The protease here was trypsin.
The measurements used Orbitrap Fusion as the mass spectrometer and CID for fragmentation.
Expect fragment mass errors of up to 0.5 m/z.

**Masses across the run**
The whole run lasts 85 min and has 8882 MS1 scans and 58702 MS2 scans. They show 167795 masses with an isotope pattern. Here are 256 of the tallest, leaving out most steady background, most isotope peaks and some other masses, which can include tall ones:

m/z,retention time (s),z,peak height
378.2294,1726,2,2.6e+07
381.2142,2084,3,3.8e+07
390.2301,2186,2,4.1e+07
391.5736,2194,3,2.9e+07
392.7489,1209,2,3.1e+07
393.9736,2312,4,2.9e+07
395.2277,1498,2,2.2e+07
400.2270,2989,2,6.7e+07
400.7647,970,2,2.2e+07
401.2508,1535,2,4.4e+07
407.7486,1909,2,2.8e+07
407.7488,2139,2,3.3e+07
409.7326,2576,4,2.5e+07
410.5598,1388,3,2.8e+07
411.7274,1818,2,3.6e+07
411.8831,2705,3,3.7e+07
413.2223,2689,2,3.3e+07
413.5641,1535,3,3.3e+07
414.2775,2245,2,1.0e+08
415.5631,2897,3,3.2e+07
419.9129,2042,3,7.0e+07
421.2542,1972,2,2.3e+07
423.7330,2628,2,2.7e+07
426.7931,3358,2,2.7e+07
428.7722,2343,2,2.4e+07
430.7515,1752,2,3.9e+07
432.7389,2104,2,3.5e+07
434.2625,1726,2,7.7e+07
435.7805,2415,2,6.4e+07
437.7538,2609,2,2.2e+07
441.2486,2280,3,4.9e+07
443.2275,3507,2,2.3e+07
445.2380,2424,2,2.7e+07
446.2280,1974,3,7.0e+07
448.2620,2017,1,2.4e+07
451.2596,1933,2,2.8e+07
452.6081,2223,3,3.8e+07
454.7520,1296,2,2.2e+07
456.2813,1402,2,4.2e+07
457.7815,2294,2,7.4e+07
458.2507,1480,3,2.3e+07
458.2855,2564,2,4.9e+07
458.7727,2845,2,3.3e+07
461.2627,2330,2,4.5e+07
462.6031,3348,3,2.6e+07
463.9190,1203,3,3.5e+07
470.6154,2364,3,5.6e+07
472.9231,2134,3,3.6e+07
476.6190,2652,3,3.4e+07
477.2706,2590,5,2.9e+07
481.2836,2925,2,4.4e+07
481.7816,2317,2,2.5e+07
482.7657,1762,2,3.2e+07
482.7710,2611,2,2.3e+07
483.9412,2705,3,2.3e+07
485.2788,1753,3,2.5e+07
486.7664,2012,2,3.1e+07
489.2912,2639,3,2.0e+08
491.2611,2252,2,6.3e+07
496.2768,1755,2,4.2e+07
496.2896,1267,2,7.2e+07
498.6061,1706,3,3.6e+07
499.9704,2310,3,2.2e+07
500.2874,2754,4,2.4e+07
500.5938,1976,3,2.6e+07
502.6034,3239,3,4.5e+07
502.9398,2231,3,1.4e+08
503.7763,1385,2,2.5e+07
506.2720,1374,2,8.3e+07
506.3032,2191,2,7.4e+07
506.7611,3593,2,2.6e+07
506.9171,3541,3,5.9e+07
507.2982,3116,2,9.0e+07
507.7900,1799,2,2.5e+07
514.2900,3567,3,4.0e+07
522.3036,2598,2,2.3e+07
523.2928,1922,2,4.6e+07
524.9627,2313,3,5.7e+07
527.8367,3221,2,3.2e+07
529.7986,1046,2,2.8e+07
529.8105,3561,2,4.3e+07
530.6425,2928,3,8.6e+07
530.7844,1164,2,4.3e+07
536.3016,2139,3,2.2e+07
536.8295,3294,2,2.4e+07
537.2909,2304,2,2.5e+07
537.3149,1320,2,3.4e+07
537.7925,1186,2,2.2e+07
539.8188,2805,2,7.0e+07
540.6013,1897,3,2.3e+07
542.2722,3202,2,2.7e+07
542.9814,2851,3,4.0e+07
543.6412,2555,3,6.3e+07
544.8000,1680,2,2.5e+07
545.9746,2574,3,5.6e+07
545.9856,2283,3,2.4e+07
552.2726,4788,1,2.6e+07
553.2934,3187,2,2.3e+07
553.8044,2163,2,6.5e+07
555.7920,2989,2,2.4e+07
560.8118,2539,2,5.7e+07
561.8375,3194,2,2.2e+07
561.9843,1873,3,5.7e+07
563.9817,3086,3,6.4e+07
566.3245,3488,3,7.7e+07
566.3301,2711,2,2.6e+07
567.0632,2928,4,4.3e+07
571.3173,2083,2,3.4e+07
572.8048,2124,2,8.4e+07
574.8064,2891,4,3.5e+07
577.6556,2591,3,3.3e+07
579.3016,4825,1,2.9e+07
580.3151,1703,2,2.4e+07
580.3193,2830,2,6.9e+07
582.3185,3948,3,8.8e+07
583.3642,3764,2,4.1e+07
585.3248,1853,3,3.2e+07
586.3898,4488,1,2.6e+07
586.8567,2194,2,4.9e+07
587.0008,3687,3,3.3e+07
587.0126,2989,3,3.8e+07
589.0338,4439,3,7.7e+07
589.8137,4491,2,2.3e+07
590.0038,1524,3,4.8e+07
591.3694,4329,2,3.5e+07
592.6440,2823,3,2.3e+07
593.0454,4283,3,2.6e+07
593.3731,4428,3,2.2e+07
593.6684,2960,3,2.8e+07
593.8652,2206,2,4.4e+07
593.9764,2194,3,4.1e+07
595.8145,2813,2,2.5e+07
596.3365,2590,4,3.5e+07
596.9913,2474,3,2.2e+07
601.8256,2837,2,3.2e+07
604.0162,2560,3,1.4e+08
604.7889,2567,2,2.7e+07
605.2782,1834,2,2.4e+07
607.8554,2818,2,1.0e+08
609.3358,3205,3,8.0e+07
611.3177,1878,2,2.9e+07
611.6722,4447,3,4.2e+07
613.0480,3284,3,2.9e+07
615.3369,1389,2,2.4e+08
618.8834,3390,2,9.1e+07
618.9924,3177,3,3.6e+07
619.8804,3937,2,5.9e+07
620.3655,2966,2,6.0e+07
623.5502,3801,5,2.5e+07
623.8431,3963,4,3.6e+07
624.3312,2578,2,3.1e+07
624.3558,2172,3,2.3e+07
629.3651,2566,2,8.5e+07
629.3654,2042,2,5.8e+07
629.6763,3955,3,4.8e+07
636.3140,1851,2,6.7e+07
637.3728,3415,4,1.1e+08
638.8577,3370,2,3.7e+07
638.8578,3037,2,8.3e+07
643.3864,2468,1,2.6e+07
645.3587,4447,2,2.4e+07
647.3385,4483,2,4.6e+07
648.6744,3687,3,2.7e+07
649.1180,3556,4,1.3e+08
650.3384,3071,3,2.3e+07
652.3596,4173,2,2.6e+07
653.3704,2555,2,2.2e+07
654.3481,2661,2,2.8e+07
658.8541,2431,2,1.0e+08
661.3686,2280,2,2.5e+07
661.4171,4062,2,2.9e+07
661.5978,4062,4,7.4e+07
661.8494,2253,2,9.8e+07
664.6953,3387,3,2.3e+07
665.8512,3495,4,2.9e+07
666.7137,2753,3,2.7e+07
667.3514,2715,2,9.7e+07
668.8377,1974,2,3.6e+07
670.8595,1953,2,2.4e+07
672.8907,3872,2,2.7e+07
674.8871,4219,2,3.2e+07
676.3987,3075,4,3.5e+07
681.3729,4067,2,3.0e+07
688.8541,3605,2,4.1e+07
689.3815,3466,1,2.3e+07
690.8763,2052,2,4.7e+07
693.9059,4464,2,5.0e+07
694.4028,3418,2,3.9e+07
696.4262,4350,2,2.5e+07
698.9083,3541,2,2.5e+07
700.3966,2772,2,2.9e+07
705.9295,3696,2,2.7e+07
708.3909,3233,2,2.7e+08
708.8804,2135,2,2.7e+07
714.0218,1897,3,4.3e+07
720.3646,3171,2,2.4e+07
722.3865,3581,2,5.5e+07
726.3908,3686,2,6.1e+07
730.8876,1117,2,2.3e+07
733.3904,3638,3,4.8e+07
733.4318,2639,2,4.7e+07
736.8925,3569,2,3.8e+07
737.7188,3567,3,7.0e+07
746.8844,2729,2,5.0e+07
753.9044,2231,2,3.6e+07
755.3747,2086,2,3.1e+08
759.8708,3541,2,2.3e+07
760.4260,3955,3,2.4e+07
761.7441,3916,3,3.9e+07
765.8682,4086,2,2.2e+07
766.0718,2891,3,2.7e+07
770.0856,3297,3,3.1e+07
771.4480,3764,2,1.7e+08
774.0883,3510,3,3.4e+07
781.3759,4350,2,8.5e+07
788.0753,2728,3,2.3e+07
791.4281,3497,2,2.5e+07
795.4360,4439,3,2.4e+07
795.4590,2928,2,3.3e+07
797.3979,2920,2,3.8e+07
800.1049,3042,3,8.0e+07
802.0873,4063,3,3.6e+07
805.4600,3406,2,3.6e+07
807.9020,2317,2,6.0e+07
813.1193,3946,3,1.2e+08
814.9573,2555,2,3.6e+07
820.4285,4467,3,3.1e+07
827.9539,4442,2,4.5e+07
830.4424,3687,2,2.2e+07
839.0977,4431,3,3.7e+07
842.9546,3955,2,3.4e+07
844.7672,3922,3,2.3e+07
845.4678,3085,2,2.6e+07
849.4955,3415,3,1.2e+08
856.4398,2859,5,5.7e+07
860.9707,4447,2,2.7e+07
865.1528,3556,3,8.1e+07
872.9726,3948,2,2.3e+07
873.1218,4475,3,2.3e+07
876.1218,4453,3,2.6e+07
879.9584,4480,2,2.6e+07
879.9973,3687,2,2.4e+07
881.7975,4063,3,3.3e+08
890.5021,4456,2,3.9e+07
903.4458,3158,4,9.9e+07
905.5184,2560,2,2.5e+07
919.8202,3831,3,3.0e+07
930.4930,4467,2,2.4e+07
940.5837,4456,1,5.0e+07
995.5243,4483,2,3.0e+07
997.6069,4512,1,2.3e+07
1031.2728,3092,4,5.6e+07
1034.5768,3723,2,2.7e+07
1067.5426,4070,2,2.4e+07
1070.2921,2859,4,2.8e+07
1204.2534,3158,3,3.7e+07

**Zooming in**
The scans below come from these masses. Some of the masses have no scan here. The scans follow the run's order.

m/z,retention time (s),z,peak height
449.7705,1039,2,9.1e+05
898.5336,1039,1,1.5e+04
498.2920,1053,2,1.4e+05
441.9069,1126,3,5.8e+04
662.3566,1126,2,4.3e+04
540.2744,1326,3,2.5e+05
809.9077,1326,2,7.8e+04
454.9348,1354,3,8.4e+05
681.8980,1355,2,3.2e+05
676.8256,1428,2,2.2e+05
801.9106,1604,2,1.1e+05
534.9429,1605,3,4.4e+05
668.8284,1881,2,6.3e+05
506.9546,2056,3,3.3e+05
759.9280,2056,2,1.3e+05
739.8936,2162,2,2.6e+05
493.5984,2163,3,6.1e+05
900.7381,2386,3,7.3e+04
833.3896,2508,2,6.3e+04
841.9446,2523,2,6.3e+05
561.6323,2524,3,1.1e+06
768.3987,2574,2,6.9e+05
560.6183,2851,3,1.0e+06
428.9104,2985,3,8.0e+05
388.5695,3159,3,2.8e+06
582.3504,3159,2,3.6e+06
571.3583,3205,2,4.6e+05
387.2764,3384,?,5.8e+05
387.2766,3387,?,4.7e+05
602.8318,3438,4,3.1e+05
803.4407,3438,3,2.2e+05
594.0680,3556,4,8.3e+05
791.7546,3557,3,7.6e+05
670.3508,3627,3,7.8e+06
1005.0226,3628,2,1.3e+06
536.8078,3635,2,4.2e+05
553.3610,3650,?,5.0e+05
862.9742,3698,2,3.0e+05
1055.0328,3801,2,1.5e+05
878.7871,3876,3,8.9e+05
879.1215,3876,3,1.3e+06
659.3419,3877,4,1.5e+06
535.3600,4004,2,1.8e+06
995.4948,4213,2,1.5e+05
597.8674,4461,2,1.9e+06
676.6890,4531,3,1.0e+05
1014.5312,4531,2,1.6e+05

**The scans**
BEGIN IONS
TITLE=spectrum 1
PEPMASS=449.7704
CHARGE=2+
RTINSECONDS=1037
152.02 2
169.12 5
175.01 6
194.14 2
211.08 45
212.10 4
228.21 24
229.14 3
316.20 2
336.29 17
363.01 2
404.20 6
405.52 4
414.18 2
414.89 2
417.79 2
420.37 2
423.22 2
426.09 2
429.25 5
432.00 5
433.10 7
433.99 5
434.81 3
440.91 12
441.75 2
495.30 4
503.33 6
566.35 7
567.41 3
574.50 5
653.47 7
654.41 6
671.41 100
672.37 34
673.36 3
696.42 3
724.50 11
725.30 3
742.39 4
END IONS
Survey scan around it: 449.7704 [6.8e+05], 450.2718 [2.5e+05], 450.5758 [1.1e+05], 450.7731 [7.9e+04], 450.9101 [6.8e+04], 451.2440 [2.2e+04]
Peak identities:
404.20  y4+
503.33  y5+
574.50  y6+
671.41  y7+
336.29  y7++
228.21  b2+
495.30  b5+
566.35  b6+
724.50  b8+
316.20  y3-NH3+
211.08  b2-NH3+
696.42  a8+
440.91  p-H2O++
567.41  b6+ 13C
672.37  y7+ 13C
725.30  b8+ 13C
Best candidate: ARPAVASAR
Conf.: 99%

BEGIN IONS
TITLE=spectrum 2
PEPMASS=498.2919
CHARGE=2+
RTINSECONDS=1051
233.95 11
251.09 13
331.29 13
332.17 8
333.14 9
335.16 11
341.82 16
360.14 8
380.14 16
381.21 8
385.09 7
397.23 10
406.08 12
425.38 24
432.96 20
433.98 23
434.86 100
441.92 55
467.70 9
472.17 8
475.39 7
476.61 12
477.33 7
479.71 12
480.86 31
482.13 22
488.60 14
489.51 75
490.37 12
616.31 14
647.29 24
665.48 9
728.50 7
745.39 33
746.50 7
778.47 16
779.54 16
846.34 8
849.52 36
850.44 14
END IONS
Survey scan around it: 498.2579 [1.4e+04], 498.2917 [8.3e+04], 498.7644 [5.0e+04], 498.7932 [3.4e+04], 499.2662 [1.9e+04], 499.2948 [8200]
Peak identities:
331.29  y3+
616.31  y5+
745.39  y6+
441.92  y7++
251.09  b2+
380.14  b3+
333.14  b5++
778.47  b6+
849.52  b7+
425.38  b7++
728.50  y6-NH3+
647.29  b5-H2O+
489.51  p-H2O++
746.50  y6+ 13C
850.44  b7+ 13C
Best candidate: LHERELAK
Conf.: 99%

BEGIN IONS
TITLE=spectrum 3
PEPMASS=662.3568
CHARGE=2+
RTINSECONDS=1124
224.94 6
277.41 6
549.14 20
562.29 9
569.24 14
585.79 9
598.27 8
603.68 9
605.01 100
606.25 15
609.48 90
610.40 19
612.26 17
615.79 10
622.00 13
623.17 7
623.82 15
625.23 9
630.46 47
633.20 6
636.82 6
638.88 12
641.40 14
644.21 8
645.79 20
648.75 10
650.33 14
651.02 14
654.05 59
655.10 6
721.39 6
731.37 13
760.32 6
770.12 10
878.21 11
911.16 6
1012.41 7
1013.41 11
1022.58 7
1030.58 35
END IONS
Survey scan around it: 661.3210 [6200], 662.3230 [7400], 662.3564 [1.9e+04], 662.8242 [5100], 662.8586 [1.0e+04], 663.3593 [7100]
Peak identities:
644.21  y6+
731.37  y7+
1030.58  y10+
1012.41  y10-H2O+
1013.41  y10-NH3+
Best candidate: HREGLSAAAQQR
Conf.: 90%

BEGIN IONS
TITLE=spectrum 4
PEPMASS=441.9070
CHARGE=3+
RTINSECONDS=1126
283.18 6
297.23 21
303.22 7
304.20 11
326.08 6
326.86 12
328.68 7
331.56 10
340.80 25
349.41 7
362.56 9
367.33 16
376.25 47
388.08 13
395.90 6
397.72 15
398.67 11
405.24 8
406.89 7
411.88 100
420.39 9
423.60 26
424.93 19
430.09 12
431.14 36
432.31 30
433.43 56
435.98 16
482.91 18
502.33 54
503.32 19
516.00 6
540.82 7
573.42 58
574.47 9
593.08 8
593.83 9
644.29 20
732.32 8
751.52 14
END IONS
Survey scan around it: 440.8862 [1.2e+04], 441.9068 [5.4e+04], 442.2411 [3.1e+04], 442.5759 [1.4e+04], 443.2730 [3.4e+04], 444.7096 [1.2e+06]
Peak identities:
303.22  y2+
431.14  y3+
502.33  y4+
573.42  y5+
644.29  y6+
516.00  y10++
593.83  y11++
297.23  b5++
340.80  b6++
751.52  b7+
376.25  b7++
411.88  b8++
405.24  b3-H2O+
367.33  b7-H2O++
435.98  p-H2O+++
503.32  y4+ 13C
574.47  y5+ 13C
Best candidate: HREGLSAAAQQR
Conf.: 99%

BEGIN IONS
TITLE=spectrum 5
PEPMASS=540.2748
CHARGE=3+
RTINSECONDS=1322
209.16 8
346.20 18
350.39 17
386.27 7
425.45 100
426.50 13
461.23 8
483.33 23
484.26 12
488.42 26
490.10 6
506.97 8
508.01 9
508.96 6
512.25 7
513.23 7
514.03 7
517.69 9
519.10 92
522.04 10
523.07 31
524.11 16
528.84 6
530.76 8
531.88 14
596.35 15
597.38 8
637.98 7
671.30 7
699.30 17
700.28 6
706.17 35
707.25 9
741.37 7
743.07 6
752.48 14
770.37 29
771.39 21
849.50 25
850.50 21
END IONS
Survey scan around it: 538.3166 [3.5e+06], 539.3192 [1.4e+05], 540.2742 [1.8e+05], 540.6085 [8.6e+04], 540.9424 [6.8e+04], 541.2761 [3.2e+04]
Peak identities:
346.20  y3+
483.33  y4+
596.35  y5+
752.48  y7+
849.50  y8+
425.45  y8++
461.23  y9++
517.69  y11++
706.17  y15++
741.37  y16++
209.16  b2+
699.30  b8+
350.39  b8++
770.37  b9+
512.25  b12++
597.38  y5+ 13C
700.28  b8+ 13C
Best candidate: HAASM[Oxidation]AGGAPGVLHGNR
Conf.: 99%

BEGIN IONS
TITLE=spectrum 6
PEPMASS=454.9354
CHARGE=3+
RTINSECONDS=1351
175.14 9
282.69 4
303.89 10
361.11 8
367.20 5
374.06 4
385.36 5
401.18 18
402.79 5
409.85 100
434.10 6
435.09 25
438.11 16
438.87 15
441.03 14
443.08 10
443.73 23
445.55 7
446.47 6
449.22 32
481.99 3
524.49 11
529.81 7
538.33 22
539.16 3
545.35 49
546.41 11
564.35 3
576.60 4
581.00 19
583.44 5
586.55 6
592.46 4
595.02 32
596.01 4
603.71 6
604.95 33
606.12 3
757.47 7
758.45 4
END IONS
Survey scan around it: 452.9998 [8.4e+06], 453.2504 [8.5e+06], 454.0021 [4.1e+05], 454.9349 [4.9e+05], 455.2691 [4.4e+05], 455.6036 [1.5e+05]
Peak identities:
175.14  y1+
401.18  y3+
545.35  y5+
757.47  y7+
303.89  b5++
409.85  b7++
438.11  b8++
481.99  b9++
538.33  b10++
595.02  b11++
449.22  p-H2O+++
546.41  y5+ 13C
758.45  y7+ 13C
Best candidate: HGVRRPDGSIIR
Conf.: 99%

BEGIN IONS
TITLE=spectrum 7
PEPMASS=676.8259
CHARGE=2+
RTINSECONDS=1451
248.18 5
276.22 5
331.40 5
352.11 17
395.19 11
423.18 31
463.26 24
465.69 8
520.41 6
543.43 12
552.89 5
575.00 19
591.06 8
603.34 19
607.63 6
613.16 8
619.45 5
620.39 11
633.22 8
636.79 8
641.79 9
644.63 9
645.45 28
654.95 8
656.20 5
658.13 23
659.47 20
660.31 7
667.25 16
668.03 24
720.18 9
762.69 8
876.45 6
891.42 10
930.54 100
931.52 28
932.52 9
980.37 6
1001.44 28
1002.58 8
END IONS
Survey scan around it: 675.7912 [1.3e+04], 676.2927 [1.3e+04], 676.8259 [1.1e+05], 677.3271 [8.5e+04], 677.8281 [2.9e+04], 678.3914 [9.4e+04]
Peak identities:
248.18  y2+
463.26  y4+
930.54  y8+
465.69  y8++
1001.44  y9+
575.00  y10++
603.34  y11++
352.11  b3+
423.18  b4+
520.41  b5+
395.19  a4+
668.03  p-H2O++
931.52  y8+ 13C
1002.58  y9+ 13C
Best candidate: FGM[Oxidation]APNQQTNTK
Conf.: 99%

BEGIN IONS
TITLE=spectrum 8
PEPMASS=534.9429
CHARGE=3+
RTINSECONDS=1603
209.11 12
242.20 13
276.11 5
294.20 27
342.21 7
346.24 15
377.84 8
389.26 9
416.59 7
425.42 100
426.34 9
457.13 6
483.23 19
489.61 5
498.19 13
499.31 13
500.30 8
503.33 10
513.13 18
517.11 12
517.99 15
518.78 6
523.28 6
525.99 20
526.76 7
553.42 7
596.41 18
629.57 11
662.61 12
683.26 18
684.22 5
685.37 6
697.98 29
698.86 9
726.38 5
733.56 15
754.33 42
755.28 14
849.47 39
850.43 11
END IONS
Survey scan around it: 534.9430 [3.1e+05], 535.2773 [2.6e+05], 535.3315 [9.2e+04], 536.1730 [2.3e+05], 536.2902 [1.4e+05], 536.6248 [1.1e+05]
Compared with scan 5, this peptide measures about 16.00 Da lighter. The peaks in common include that scan's b2+, y3+, y4+, y5+, y8+, y8++ and y11++. Moved by the same mass, divided by the ion's charge: that scan's b8+ to 683.26, b8++ to 342.21, b9+ to 754.33, y15++ to 697.98, y16++ to 733.56.
Peak identities:
346.24  y3+
483.23  y4+
242.20  y4++
596.41  y5+
849.47  y8+
425.42  y8++
517.99  y11++
553.42  y12++
662.61  y14++
697.98  y15++
733.56  y16++
209.11  b2+
498.19  b5+
683.26  b8+
342.21  b8++
754.33  b9+
377.84  b9++
629.57  b14++
684.22  b8+ 13C
755.28  b9+ 13C
850.43  y8+ 13C
Best candidate: HAASMAGGAPGVLHGNR
Conf.: 99%

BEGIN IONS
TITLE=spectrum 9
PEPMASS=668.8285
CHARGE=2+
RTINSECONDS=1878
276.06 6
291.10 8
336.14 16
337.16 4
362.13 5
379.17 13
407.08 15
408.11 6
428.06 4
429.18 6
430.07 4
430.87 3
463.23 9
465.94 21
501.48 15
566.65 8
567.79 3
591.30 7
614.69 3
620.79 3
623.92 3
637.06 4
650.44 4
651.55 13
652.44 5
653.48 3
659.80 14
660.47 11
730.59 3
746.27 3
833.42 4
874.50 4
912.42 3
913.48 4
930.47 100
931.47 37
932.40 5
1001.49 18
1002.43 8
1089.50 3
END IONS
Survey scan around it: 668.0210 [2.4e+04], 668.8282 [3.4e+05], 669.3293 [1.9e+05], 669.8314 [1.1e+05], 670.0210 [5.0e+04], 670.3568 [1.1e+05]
Compared with scan 7, this peptide measures about 15.99 Da lighter. The peaks in common include scan 7's y4+, y8+, y8++ and y9+. Moved by the same mass: scan 7's b3+ to 336.14, b4+ to 407.08.
Peak identities:
362.13  y3+
463.23  y4+
591.30  y5+
833.42  y7+
930.47  y8+
465.94  y8++
1001.49  y9+
501.48  y9++
336.14  b3+
407.08  b4+
746.27  b7+
874.50  b8+
1089.50  b10+
912.42  y8-H2O+
913.48  y8-NH3+
379.17  a4+
659.80  p-H2O++
408.11  b4+ 13C
931.47  y8+ 13C
1002.43  y9+ 13C
Best candidate: FGMAPNQQTNTK
Conf.: 99%

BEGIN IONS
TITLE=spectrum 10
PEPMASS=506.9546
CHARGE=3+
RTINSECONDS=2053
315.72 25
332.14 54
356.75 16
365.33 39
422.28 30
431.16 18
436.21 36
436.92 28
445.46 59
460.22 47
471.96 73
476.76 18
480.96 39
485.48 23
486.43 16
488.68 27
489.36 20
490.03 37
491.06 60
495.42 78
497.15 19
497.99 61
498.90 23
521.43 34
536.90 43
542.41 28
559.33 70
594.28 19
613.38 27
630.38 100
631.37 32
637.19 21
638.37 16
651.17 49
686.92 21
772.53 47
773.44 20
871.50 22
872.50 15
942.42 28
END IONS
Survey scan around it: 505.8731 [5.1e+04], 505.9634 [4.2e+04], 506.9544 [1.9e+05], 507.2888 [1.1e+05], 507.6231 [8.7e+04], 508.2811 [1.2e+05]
Peak identities:
332.14  y3+
460.22  y4+
559.33  y5+
630.38  y6+
315.72  y6++
365.33  y7++
489.36  y9++
445.46  b8++
480.96  b9++
613.38  y6-NH3+
871.50  b8-H2O+
471.96  b9-H2O++
521.43  b10-H2O++
631.37  y6+ 13C
872.50  b8-H2O+ 13C
Best candidate: EGQKVTFVAVQGQK
Conf.: 98%

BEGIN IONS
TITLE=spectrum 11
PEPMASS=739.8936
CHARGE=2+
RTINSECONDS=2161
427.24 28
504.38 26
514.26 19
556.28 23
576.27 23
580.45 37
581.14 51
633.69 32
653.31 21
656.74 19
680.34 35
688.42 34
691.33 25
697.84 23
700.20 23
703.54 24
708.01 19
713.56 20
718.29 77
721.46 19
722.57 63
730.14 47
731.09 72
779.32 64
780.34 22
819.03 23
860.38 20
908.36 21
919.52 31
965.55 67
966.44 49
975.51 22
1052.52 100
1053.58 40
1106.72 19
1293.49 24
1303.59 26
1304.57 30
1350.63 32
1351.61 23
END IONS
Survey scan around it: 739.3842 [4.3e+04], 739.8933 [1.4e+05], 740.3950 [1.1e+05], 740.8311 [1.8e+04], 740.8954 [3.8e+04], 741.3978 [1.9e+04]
Peak identities:
581.14  y4+
680.34  y5+
779.32  y6+
908.36  y7+
965.55  y8+
1052.52  y9+
1293.49  y12+
1350.63  y13+
427.24  b5+
514.26  b6+
700.20  b8+
1304.57  b13+
731.09  p-H2O++
780.34  y6+ 13C
966.44  y8+ 13C
1053.58  y9+ 13C
1351.61  y13+ 13C
Best candidate: KGAGLSGEVVNYER
Conf.: 99%

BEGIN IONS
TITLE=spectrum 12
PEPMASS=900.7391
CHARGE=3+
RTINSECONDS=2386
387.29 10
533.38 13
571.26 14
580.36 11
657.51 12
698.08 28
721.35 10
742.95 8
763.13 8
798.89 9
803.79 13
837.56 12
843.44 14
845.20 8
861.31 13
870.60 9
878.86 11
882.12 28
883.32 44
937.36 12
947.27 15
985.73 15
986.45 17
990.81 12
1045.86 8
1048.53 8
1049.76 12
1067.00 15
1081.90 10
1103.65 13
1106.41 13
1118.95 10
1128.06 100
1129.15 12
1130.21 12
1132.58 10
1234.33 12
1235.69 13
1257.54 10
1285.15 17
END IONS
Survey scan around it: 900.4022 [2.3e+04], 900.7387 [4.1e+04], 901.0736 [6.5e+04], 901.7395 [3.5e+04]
Peak identities:
1103.65  y10+
883.32  y16++
1048.53  y19++
533.38  b5+
1257.54  b12+
798.89  b15++
985.73  b19++
657.51  b19+++
Best candidate: MGAWSADSKSHVAHMNSGDFYGSEK isolated at M+1
Conf.: 90%

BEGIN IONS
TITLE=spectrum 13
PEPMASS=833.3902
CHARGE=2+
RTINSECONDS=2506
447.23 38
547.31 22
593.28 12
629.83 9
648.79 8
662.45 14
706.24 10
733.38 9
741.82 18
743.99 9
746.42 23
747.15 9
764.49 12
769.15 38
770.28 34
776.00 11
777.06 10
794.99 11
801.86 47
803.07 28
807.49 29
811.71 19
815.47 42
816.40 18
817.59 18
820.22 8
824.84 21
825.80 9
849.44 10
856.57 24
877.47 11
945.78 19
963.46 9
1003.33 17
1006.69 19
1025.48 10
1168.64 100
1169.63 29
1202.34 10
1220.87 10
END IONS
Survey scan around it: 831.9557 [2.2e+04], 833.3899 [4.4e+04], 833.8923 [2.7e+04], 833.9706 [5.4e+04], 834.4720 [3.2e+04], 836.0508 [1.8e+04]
Peak identities:
447.23  y4+
746.42  y7+
877.47  y8+
1006.69  y9+
Best candidate: NSTNNEEMSLVSANR
Conf.: 85%

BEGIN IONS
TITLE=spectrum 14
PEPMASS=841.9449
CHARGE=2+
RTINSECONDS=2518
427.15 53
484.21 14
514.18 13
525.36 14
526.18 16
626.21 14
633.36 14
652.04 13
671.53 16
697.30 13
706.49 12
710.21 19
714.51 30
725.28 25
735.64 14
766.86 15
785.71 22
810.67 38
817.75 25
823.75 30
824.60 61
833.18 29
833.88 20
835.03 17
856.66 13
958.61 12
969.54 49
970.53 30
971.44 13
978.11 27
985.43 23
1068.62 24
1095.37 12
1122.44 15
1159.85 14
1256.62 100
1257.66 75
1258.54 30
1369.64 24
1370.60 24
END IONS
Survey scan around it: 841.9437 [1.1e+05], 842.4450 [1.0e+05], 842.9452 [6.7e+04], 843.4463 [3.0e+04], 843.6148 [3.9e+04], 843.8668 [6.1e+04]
Peak identities:
525.36  y4+
626.21  y5+
725.28  y6+
969.54  y8+
1068.62  y9+
1256.62  y11+
1369.64  y12+
427.15  b4+
514.18  b5+
714.51  b7+
958.61  b9+
697.30  b7-NH3+
833.18  p-H2O++
970.53  y8+ 13C
1257.66  y11+ 13C
1370.60  y12+ 13C
Best candidate: ANKLSTVEDVTNYTK
Conf.: 99%

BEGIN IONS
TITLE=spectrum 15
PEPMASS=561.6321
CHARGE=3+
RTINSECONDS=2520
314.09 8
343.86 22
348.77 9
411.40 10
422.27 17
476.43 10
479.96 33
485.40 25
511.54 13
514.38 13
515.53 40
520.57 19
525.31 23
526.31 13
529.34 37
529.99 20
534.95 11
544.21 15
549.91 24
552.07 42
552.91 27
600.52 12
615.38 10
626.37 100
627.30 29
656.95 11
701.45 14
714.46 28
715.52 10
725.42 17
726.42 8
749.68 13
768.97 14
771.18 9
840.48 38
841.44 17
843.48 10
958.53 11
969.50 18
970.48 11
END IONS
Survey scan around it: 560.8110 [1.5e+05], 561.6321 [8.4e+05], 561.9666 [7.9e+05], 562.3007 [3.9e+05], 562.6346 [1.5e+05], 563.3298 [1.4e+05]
The same neutral mass as scan 14, in a different charge state and at about the same time. The peaks in common include scan 14's b5+, b7+, b9+, y4+, y5+, y6+ and y8+.
Peak identities:
411.40  y3+
525.31  y4+
626.37  y5+
725.42  y6+
840.48  y7+
969.50  y8+
485.40  y8++
534.95  y9++
749.68  y13++
514.38  b5+
615.38  b6+
714.46  b7+
843.48  b8+
422.27  b8++
958.53  b9+
479.96  b9++
529.34  b10++
768.97  b14++
476.43  y8-H2O++
348.77  b7-H2O++
627.30  y5+ 13C
715.52  b7+ 13C
726.42  y6+ 13C
841.44  y7+ 13C
970.48  y8+ 13C
Best candidate: ANKLSTVEDVTNYTK
Conf.: 99%

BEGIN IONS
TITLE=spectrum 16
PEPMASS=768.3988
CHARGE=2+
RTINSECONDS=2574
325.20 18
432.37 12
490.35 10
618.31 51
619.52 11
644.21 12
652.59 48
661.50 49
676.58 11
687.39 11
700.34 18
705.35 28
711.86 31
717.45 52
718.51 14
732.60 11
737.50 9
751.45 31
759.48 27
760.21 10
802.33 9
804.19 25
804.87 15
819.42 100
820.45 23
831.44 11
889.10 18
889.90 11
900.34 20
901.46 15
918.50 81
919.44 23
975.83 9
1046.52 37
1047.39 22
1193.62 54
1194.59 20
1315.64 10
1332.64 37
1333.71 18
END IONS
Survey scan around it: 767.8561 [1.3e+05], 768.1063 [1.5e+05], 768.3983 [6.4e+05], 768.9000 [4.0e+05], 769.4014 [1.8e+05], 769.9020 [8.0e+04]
Peak identities:
432.37  y4+
705.35  y7+
819.42  y8+
918.50  y9+
1046.52  y10+
1193.62  y11+
661.50  y12++
711.86  y13++
490.35  b4+
717.45  b6+
831.44  b7+
1332.64  b12+
687.39  y7-H2O+
802.33  y8-NH3+
325.20  b3-H2O+
700.34  b6-NH3+
1315.64  b12-NH3+
618.31  y6+ or b5+
759.48  p-H2O++
718.51  b6+ 13C
820.45  y8+ 13C
919.44  y9+ 13C
1047.39  y10+ 13C
1194.59  y11+ 13C
1333.71  b12+ 13C
Best candidate: ITQFQVNSGEEVGK
Conf.: 99%

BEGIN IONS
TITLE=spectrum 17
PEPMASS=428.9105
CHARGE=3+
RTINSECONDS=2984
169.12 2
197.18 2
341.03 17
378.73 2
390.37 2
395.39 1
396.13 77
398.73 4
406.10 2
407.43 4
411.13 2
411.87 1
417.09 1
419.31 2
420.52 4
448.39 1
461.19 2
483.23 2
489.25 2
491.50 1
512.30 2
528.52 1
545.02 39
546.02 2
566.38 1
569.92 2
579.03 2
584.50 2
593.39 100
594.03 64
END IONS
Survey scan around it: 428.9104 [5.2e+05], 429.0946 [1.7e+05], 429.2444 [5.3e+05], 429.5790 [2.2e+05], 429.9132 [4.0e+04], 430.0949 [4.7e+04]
Peak identities:
398.73  y7++
545.02  y9++
593.39  y10++
396.13  y10+++
197.18  b2+
489.25  b4+
341.03  y6-NH3++
169.12  a2+
Best candidate: VPYEVGKAFFK
Conf.: 99%

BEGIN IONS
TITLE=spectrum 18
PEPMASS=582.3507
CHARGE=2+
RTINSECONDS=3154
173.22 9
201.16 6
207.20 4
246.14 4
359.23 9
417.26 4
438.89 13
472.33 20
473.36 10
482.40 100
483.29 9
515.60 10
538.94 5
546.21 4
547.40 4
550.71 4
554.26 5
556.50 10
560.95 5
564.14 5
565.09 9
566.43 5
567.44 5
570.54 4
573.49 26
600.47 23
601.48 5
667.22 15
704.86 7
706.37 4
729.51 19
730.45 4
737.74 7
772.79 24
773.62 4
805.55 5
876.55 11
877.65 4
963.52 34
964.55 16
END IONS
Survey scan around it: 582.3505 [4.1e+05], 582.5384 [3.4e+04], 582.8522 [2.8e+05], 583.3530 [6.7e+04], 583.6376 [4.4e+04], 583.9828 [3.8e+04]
Peak identities:
246.14  y2+
359.23  y3+
472.33  y4+
600.47  y5+
729.51  y6+
876.55  y7+
438.89  y7++
963.52  y8+
482.40  y8++
538.94  y9++
201.16  b2+
564.14  b5+
805.55  b7+
417.26  b4-H2O+
546.21  b5-H2O+
173.22  a2+
573.49  p-H2O++
601.48  y5+ 13C
730.45  y6+ 13C
877.65  y7+ 13C
964.55  y8+ 13C
Best candidate: SISFEKLIAR
Conf.: 99%

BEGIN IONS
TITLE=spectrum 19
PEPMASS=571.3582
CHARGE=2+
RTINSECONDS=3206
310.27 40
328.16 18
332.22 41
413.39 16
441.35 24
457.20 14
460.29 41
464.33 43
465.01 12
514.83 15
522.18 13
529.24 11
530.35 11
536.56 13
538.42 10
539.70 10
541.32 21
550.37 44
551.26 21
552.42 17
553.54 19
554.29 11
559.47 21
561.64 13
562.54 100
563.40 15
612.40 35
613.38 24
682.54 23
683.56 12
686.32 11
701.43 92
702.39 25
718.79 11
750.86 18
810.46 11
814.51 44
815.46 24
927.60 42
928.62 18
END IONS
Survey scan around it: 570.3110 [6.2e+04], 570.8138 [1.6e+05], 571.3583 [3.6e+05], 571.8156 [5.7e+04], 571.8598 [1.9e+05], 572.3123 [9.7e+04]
Peak identities:
332.22  y4+
460.29  y5+
701.43  y7+
814.51  y8+
927.60  y9+
464.33  y9++
514.83  y10++
328.16  b3+
441.35  b4+
682.54  b6+
810.46  b7+
310.27  b3-H2O+
413.39  a4+
562.54  p-H2O++
683.56  b6+ 13C
702.39  y7+ 13C
815.46  y8+ 13C
928.62  y9+ 13C
Best candidate: LTLLQIQGGAK
Conf.: 99%

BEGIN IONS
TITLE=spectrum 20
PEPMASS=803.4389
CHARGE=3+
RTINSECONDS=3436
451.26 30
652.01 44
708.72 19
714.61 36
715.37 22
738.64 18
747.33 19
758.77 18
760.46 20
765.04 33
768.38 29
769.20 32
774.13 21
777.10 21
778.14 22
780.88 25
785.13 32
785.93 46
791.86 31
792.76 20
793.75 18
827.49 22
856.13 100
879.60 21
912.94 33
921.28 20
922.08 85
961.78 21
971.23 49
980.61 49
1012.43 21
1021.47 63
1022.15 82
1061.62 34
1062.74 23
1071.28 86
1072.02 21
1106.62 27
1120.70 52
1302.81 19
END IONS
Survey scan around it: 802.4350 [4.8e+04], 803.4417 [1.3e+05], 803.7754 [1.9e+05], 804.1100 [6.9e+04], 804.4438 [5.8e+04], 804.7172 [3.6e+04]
Peak identities:
451.26  y3+
879.60  y7+
980.61  y8+
1302.81  y11+
652.01  y11++
758.77  y13++
827.49  y14++
856.13  y15++
971.23  y17++
1021.47  y18++
1071.28  y19++
1120.70  y20++
1106.62  b11+
714.61  y19+++ or b14++
Best candidate: APVVTVMGHVDHGKTSLLDYIR
Conf.: 99%

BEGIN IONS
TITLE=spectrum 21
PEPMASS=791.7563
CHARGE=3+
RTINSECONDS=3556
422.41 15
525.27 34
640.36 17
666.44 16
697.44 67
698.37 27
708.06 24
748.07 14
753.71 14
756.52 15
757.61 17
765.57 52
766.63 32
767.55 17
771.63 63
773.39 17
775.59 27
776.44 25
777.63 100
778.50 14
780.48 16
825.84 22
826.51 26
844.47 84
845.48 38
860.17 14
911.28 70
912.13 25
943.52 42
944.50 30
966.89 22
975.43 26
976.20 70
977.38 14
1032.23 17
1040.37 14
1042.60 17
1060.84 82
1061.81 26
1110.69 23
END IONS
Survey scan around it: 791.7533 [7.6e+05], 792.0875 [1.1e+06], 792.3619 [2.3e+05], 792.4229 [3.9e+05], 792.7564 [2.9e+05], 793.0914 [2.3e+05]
Peak identities:
525.27  y5+
640.36  y6+
697.44  y7+
844.47  y8+
943.52  y9+
1042.60  y10+
775.59  y14++
825.84  y15++
911.28  y17++
975.43  y18++
1032.23  y19++
1060.84  y20++
666.44  b13++
765.57  b15++
756.52  b15-H2O++
698.37  y7+ 13C
845.48  y8+ 13C
944.50  y9+ 13C
Best candidate: GPVGLEGLTSEKYVVFGDGHVRG
Conf.: 99%

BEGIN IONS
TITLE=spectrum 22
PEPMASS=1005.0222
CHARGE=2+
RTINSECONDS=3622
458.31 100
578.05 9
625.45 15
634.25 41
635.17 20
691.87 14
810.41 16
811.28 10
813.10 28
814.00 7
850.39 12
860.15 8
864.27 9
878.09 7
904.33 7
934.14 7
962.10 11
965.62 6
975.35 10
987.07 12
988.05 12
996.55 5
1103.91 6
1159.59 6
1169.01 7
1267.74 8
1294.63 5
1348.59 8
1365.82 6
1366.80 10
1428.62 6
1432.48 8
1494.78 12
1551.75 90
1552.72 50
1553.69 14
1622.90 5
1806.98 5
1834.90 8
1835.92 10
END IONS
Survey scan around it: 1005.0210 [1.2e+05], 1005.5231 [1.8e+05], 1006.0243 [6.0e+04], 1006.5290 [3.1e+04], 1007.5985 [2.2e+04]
Peak identities:
458.31  y4+
850.39  y7+
1267.74  y10+
634.25  y10++
691.87  y11++
813.10  y13++
1159.59  b10+
1551.75  b13+
1622.90  b14+
1834.90  b16+
625.45  y10-H2O++
1365.82  y11-NH3+
1494.78  y12-NH3+
1294.63  a11+
1552.72  b13+ 13C
1835.92  b16+ 13C
Best candidate: ALAELEDNFRYNDAVIR
Conf.: 90%

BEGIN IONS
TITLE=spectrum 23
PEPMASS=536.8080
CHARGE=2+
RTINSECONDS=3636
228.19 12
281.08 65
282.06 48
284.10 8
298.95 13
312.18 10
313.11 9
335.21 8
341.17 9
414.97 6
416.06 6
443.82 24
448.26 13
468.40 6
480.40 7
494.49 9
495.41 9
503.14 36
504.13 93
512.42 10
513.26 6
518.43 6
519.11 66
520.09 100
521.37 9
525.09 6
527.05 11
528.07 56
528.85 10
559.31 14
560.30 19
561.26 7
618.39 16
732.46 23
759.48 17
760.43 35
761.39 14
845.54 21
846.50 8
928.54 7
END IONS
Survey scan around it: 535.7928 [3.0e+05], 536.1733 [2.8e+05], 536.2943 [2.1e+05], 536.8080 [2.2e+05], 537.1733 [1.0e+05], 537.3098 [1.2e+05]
Peak identities:
335.21  y2+
448.26  y3+
281.08  y4++
618.39  y5+
732.46  y6+
845.54  y7+
480.40  y8++
228.19  b2+
341.17  b3+
512.42  b5+
495.41  b5-NH3+
528.07  p-H2O++
846.50  y7+ 13C
Best candidate: LNLNGLLC[Carbamidomethyl]R
Conf.: 99%

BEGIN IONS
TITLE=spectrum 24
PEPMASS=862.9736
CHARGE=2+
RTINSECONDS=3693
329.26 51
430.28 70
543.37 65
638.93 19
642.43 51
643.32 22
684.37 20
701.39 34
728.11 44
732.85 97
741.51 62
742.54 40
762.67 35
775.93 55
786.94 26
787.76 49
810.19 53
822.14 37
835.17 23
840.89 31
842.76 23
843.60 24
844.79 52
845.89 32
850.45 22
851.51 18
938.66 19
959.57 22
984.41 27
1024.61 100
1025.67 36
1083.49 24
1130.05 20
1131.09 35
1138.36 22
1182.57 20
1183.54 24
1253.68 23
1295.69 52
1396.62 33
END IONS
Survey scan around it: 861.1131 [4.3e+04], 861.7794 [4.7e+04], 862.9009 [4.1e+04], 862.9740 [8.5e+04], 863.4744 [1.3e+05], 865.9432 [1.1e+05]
Peak identities:
329.26  y3+
430.28  y4+
543.37  y5+
642.43  y6+
741.51  y7+
1024.61  y10+
1253.68  y12+
775.93  y15++
701.39  b7+
984.41  b10+
1083.49  b11+
1182.57  b12+
1295.69  b13+
684.37  b7-NH3+
643.32  y6+ 13C
1025.67  y10+ 13C
Best candidate: SSSPLDNPSVVVLTPGR
Conf.: 99%

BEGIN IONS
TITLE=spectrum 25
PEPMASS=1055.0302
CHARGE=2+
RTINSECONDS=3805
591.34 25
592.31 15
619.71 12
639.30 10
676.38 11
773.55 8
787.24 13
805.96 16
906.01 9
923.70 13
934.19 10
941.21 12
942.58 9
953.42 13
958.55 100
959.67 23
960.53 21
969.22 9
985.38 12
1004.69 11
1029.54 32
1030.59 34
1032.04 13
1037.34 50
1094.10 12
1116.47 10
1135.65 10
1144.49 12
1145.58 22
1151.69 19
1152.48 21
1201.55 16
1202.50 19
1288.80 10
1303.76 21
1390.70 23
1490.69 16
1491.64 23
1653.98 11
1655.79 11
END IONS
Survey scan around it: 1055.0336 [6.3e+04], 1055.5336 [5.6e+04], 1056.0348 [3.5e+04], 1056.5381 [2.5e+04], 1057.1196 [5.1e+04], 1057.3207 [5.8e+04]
Peak identities:
591.34  y5+
958.55  y9+
1029.54  y10+
1144.49  y11+
1201.55  y12+
1490.69  y15+
941.21  y18++
959.67  y9+ 13C
Best candidate: LDNLYTSTGDAPGNVTMLAR
Conf.: 90%

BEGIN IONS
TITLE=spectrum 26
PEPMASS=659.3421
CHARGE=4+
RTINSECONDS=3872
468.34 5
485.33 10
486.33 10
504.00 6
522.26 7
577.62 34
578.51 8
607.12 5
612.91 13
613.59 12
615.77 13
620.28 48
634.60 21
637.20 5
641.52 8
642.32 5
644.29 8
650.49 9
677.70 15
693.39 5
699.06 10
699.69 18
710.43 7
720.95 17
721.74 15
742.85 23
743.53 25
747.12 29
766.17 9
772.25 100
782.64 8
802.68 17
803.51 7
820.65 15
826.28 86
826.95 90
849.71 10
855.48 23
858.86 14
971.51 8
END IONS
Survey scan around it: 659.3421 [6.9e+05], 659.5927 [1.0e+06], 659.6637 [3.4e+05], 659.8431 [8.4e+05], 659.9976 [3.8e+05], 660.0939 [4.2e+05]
Peak identities:
577.62  y11++
612.91  y12++
677.70  y13++
720.95  y14++
802.68  y15++
607.12  y17+++
742.85  y20+++
826.28  y22+++
641.52  b11++
522.26  b5-H2O+
Best candidate: ASYSMEFSKYSEAPANIAEAIVKK
Conf.: 90%

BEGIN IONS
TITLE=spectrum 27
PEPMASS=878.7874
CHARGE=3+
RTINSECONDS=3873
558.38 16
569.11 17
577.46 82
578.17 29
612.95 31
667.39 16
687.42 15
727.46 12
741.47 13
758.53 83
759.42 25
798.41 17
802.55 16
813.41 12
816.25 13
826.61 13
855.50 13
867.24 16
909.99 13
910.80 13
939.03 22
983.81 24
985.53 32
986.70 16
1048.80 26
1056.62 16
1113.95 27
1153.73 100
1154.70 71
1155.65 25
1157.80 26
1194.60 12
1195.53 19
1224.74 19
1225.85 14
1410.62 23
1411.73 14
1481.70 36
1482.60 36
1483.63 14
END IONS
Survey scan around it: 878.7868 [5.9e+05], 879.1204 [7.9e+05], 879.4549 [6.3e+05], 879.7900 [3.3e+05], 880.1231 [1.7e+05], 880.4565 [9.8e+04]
The same neutral mass as scan 26, in a different charge state and at about the same time. Recurring here: scan 26's y11++, y12++ and y15++.
Peak identities:
558.38  y5+
687.42  y6+
758.53  y7+
985.53  y9+
1056.62  y10+
1153.73  y11+
577.46  y11++
1224.74  y12+
612.95  y12++
802.55  y15++
578.17  y16+++
909.99  y17++
983.81  y18++
1113.95  y20++
855.50  y23+++
816.25  b7+
1194.60  b10+
1410.62  b12+
1481.70  b13+
939.03  b17++
798.41  b7-H2O+
741.47  b13++ or y7-NH3+
759.42  y7+ 13C
986.70  y9+ 13C
1154.70  y11+ 13C
1225.85  y12+ 13C
1411.73  b12+ 13C
1482.60  b13+ 13C
Best candidate: ASYSMEFSKYSEAPANIAEAIVKK
Conf.: 99%

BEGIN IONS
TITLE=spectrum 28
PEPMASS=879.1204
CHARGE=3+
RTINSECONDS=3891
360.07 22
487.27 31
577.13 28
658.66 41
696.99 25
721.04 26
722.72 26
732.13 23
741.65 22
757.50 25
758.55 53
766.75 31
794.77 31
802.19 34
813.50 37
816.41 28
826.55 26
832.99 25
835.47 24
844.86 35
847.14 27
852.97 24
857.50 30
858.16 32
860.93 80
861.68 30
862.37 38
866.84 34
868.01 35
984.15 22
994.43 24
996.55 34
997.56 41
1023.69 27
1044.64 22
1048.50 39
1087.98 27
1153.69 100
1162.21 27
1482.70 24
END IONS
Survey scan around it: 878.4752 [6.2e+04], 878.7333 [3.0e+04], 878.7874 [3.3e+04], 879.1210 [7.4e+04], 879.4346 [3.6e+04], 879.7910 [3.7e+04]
Peak identities:
487.27  y4+
758.55  y7+
1153.69  y11+
721.04  y14++
802.19  y15++
866.84  y16++
1048.50  y19++
826.55  y22+++
816.41  b7+
741.65  b13++
696.99  b12-H2O++
Best candidate: ASYSMEFSKYSEAPANIAEAIVKK isolated at M+1
Conf.: 90%

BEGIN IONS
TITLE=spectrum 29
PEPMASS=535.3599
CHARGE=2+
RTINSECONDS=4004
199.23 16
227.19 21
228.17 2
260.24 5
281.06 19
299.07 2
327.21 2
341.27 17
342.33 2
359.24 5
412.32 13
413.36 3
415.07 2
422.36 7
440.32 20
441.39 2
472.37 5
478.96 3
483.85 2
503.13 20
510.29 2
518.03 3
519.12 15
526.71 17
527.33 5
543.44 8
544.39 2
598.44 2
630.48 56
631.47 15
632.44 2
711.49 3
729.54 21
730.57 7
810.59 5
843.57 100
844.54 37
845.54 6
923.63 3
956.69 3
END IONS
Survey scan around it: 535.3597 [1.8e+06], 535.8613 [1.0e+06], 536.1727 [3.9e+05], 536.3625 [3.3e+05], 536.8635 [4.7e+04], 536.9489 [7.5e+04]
Peak identities:
260.24  y2+
359.24  y3+
472.37  y4+
543.44  y5+
630.48  y6+
729.54  y7+
843.57  y8+
956.69  y9+
478.96  y9++
227.19  b2+
341.27  b3+
440.32  b4+
527.33  b5+
598.44  b6+
810.59  b8+
923.63  b9+
510.29  b5-NH3+
199.23  a2+
412.32  a4+
526.71  p-H2O++
441.39  b4+ 13C
544.39  y5+ 13C
631.47  y6+ 13C
730.57  y7+ 13C
844.54  y8+ 13C
Best candidate: LLNVSALVLK
Conf.: 99%

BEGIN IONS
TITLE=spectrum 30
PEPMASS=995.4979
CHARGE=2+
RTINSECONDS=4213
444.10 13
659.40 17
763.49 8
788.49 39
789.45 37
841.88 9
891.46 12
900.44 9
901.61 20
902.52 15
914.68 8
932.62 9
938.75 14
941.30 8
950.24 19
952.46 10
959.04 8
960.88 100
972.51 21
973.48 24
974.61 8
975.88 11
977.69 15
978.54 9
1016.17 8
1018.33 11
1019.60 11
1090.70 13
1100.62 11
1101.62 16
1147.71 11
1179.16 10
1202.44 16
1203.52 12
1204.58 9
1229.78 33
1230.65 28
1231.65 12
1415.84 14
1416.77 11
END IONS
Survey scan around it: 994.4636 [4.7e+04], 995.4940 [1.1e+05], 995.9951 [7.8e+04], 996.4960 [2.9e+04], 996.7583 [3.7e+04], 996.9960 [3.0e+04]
Peak identities:
444.10  y4+
659.40  y6+
788.49  y7+
901.61  y8+
972.51  y9+
1100.62  y10+
1229.78  y11+
1415.84  y13+
1018.33  b9+
1202.44  b11+
1203.52  b11+ 13C
1230.65  y11+ 13C
1416.77  y13+ 13C
Best candidate: LEDGC[Carbamidomethyl]SVEQAIEQSGVLR
Conf.: 99%

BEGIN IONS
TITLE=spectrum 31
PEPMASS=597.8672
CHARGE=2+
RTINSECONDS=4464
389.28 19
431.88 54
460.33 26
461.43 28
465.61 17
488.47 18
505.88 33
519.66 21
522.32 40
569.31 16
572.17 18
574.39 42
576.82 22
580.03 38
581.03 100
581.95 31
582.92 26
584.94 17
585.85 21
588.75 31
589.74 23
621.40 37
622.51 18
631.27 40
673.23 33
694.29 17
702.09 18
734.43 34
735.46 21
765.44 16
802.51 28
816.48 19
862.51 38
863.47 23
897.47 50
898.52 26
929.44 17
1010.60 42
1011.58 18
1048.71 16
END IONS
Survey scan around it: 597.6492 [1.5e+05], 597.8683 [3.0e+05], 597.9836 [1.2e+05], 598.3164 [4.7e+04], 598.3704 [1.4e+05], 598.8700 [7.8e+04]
Peak identities:
522.32  y4+
621.40  y5+
734.43  y6+
897.47  y7+
1010.60  y8+
505.88  y8++
461.43  b4+
574.39  b5+
802.51  b7+
1048.71  b9+
588.75  p-H2O++
622.51  y5+ 13C
735.46  y6+ 13C
898.52  y7+ 13C
1011.58  y8+ 13C
Best candidate: ALLYLVEFVK
Conf.: 99%

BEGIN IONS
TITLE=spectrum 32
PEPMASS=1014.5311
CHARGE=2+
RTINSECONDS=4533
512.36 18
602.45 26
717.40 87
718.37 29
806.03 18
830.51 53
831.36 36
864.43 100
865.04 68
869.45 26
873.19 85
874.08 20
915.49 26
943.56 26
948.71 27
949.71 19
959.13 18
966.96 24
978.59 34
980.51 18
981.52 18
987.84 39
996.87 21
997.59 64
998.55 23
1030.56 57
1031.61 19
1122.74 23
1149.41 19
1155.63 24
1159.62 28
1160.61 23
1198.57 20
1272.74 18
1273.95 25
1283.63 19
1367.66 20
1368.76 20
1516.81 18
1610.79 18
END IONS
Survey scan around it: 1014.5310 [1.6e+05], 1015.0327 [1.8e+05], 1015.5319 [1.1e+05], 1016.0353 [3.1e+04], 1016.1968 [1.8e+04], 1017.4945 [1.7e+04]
Peak identities:
602.45  y5+
717.40  y6+
830.51  y7+
943.56  y8+
1030.56  y9+
1159.62  y10+
1272.74  y11+
1516.81  y13+
512.36  b5+
869.45  b8+
998.55  b9+
1198.57  b11+
980.51  b9-H2O+
718.37  y6+ 13C
831.36  y7+ 13C
1031.61  y9+ 13C
1160.61  y10+ 13C
Best candidate: AQQAIDELESLLDDLQAR
Conf.: 99%

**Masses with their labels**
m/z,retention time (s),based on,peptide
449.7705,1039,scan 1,ARPAVASAR
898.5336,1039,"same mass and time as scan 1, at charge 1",ARPAVASAR
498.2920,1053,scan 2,LHERELAK
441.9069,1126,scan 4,HREGLSAAAQQR
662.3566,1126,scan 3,HREGLSAAAQQR
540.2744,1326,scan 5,HAASM[Oxidation]AGGAPGVLHGNR
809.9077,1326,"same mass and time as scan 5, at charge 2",HAASM[Oxidation]AGGAPGVLHGNR
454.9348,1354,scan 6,HGVRRPDGSIIR
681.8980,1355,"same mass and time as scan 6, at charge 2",HGVRRPDGSIIR
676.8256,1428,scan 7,FGM[Oxidation]APNQQTNTK
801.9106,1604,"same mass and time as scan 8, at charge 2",HAASMAGGAPGVLHGNR
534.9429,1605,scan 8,HAASMAGGAPGVLHGNR
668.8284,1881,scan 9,FGMAPNQQTNTK
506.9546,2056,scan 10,EGQKVTFVAVQGQK
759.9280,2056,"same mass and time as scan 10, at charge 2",EGQKVTFVAVQGQK
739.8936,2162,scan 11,KGAGLSGEVVNYER
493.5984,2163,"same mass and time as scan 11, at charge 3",KGAGLSGEVVNYER
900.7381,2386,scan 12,MGAWSADSKSHVAHMNSGDFYGSEK isolated at M+1
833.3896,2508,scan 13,NSTNNEEMSLVSANR
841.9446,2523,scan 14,ANKLSTVEDVTNYTK
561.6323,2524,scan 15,ANKLSTVEDVTNYTK
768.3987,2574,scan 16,ITQFQVNSGEEVGK
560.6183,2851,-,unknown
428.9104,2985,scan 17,VPYEVGKAFFK
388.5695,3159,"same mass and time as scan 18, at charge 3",SISFEKLIAR
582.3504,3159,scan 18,SISFEKLIAR
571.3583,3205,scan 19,LTLLQIQGGAK
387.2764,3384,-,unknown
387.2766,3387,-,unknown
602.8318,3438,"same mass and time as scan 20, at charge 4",APVVTVMGHVDHGKTSLLDYIR
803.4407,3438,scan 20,APVVTVMGHVDHGKTSLLDYIR
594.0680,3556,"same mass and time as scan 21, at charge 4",GPVGLEGLTSEKYVVFGDGHVRG
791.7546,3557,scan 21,GPVGLEGLTSEKYVVFGDGHVRG
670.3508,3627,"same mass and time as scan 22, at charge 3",ALAELEDNFRYNDAVIR
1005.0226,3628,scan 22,ALAELEDNFRYNDAVIR
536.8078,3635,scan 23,LNLNGLLC[Carbamidomethyl]R
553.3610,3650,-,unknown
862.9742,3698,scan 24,SSSPLDNPSVVVLTPGR
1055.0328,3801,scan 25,LDNLYTSTGDAPGNVTMLAR
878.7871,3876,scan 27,ASYSMEFSKYSEAPANIAEAIVKK
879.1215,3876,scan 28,ASYSMEFSKYSEAPANIAEAIVKK isolated at M+1
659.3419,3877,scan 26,ASYSMEFSKYSEAPANIAEAIVKK
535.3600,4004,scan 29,LLNVSALVLK
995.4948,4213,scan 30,LEDGC[Carbamidomethyl]SVEQAIEQSGVLR
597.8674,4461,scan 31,ALLYLVEFVK
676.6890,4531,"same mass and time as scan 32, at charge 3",AQQAIDELESLLDDLQAR
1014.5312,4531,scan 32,AQQAIDELESLLDDLQAR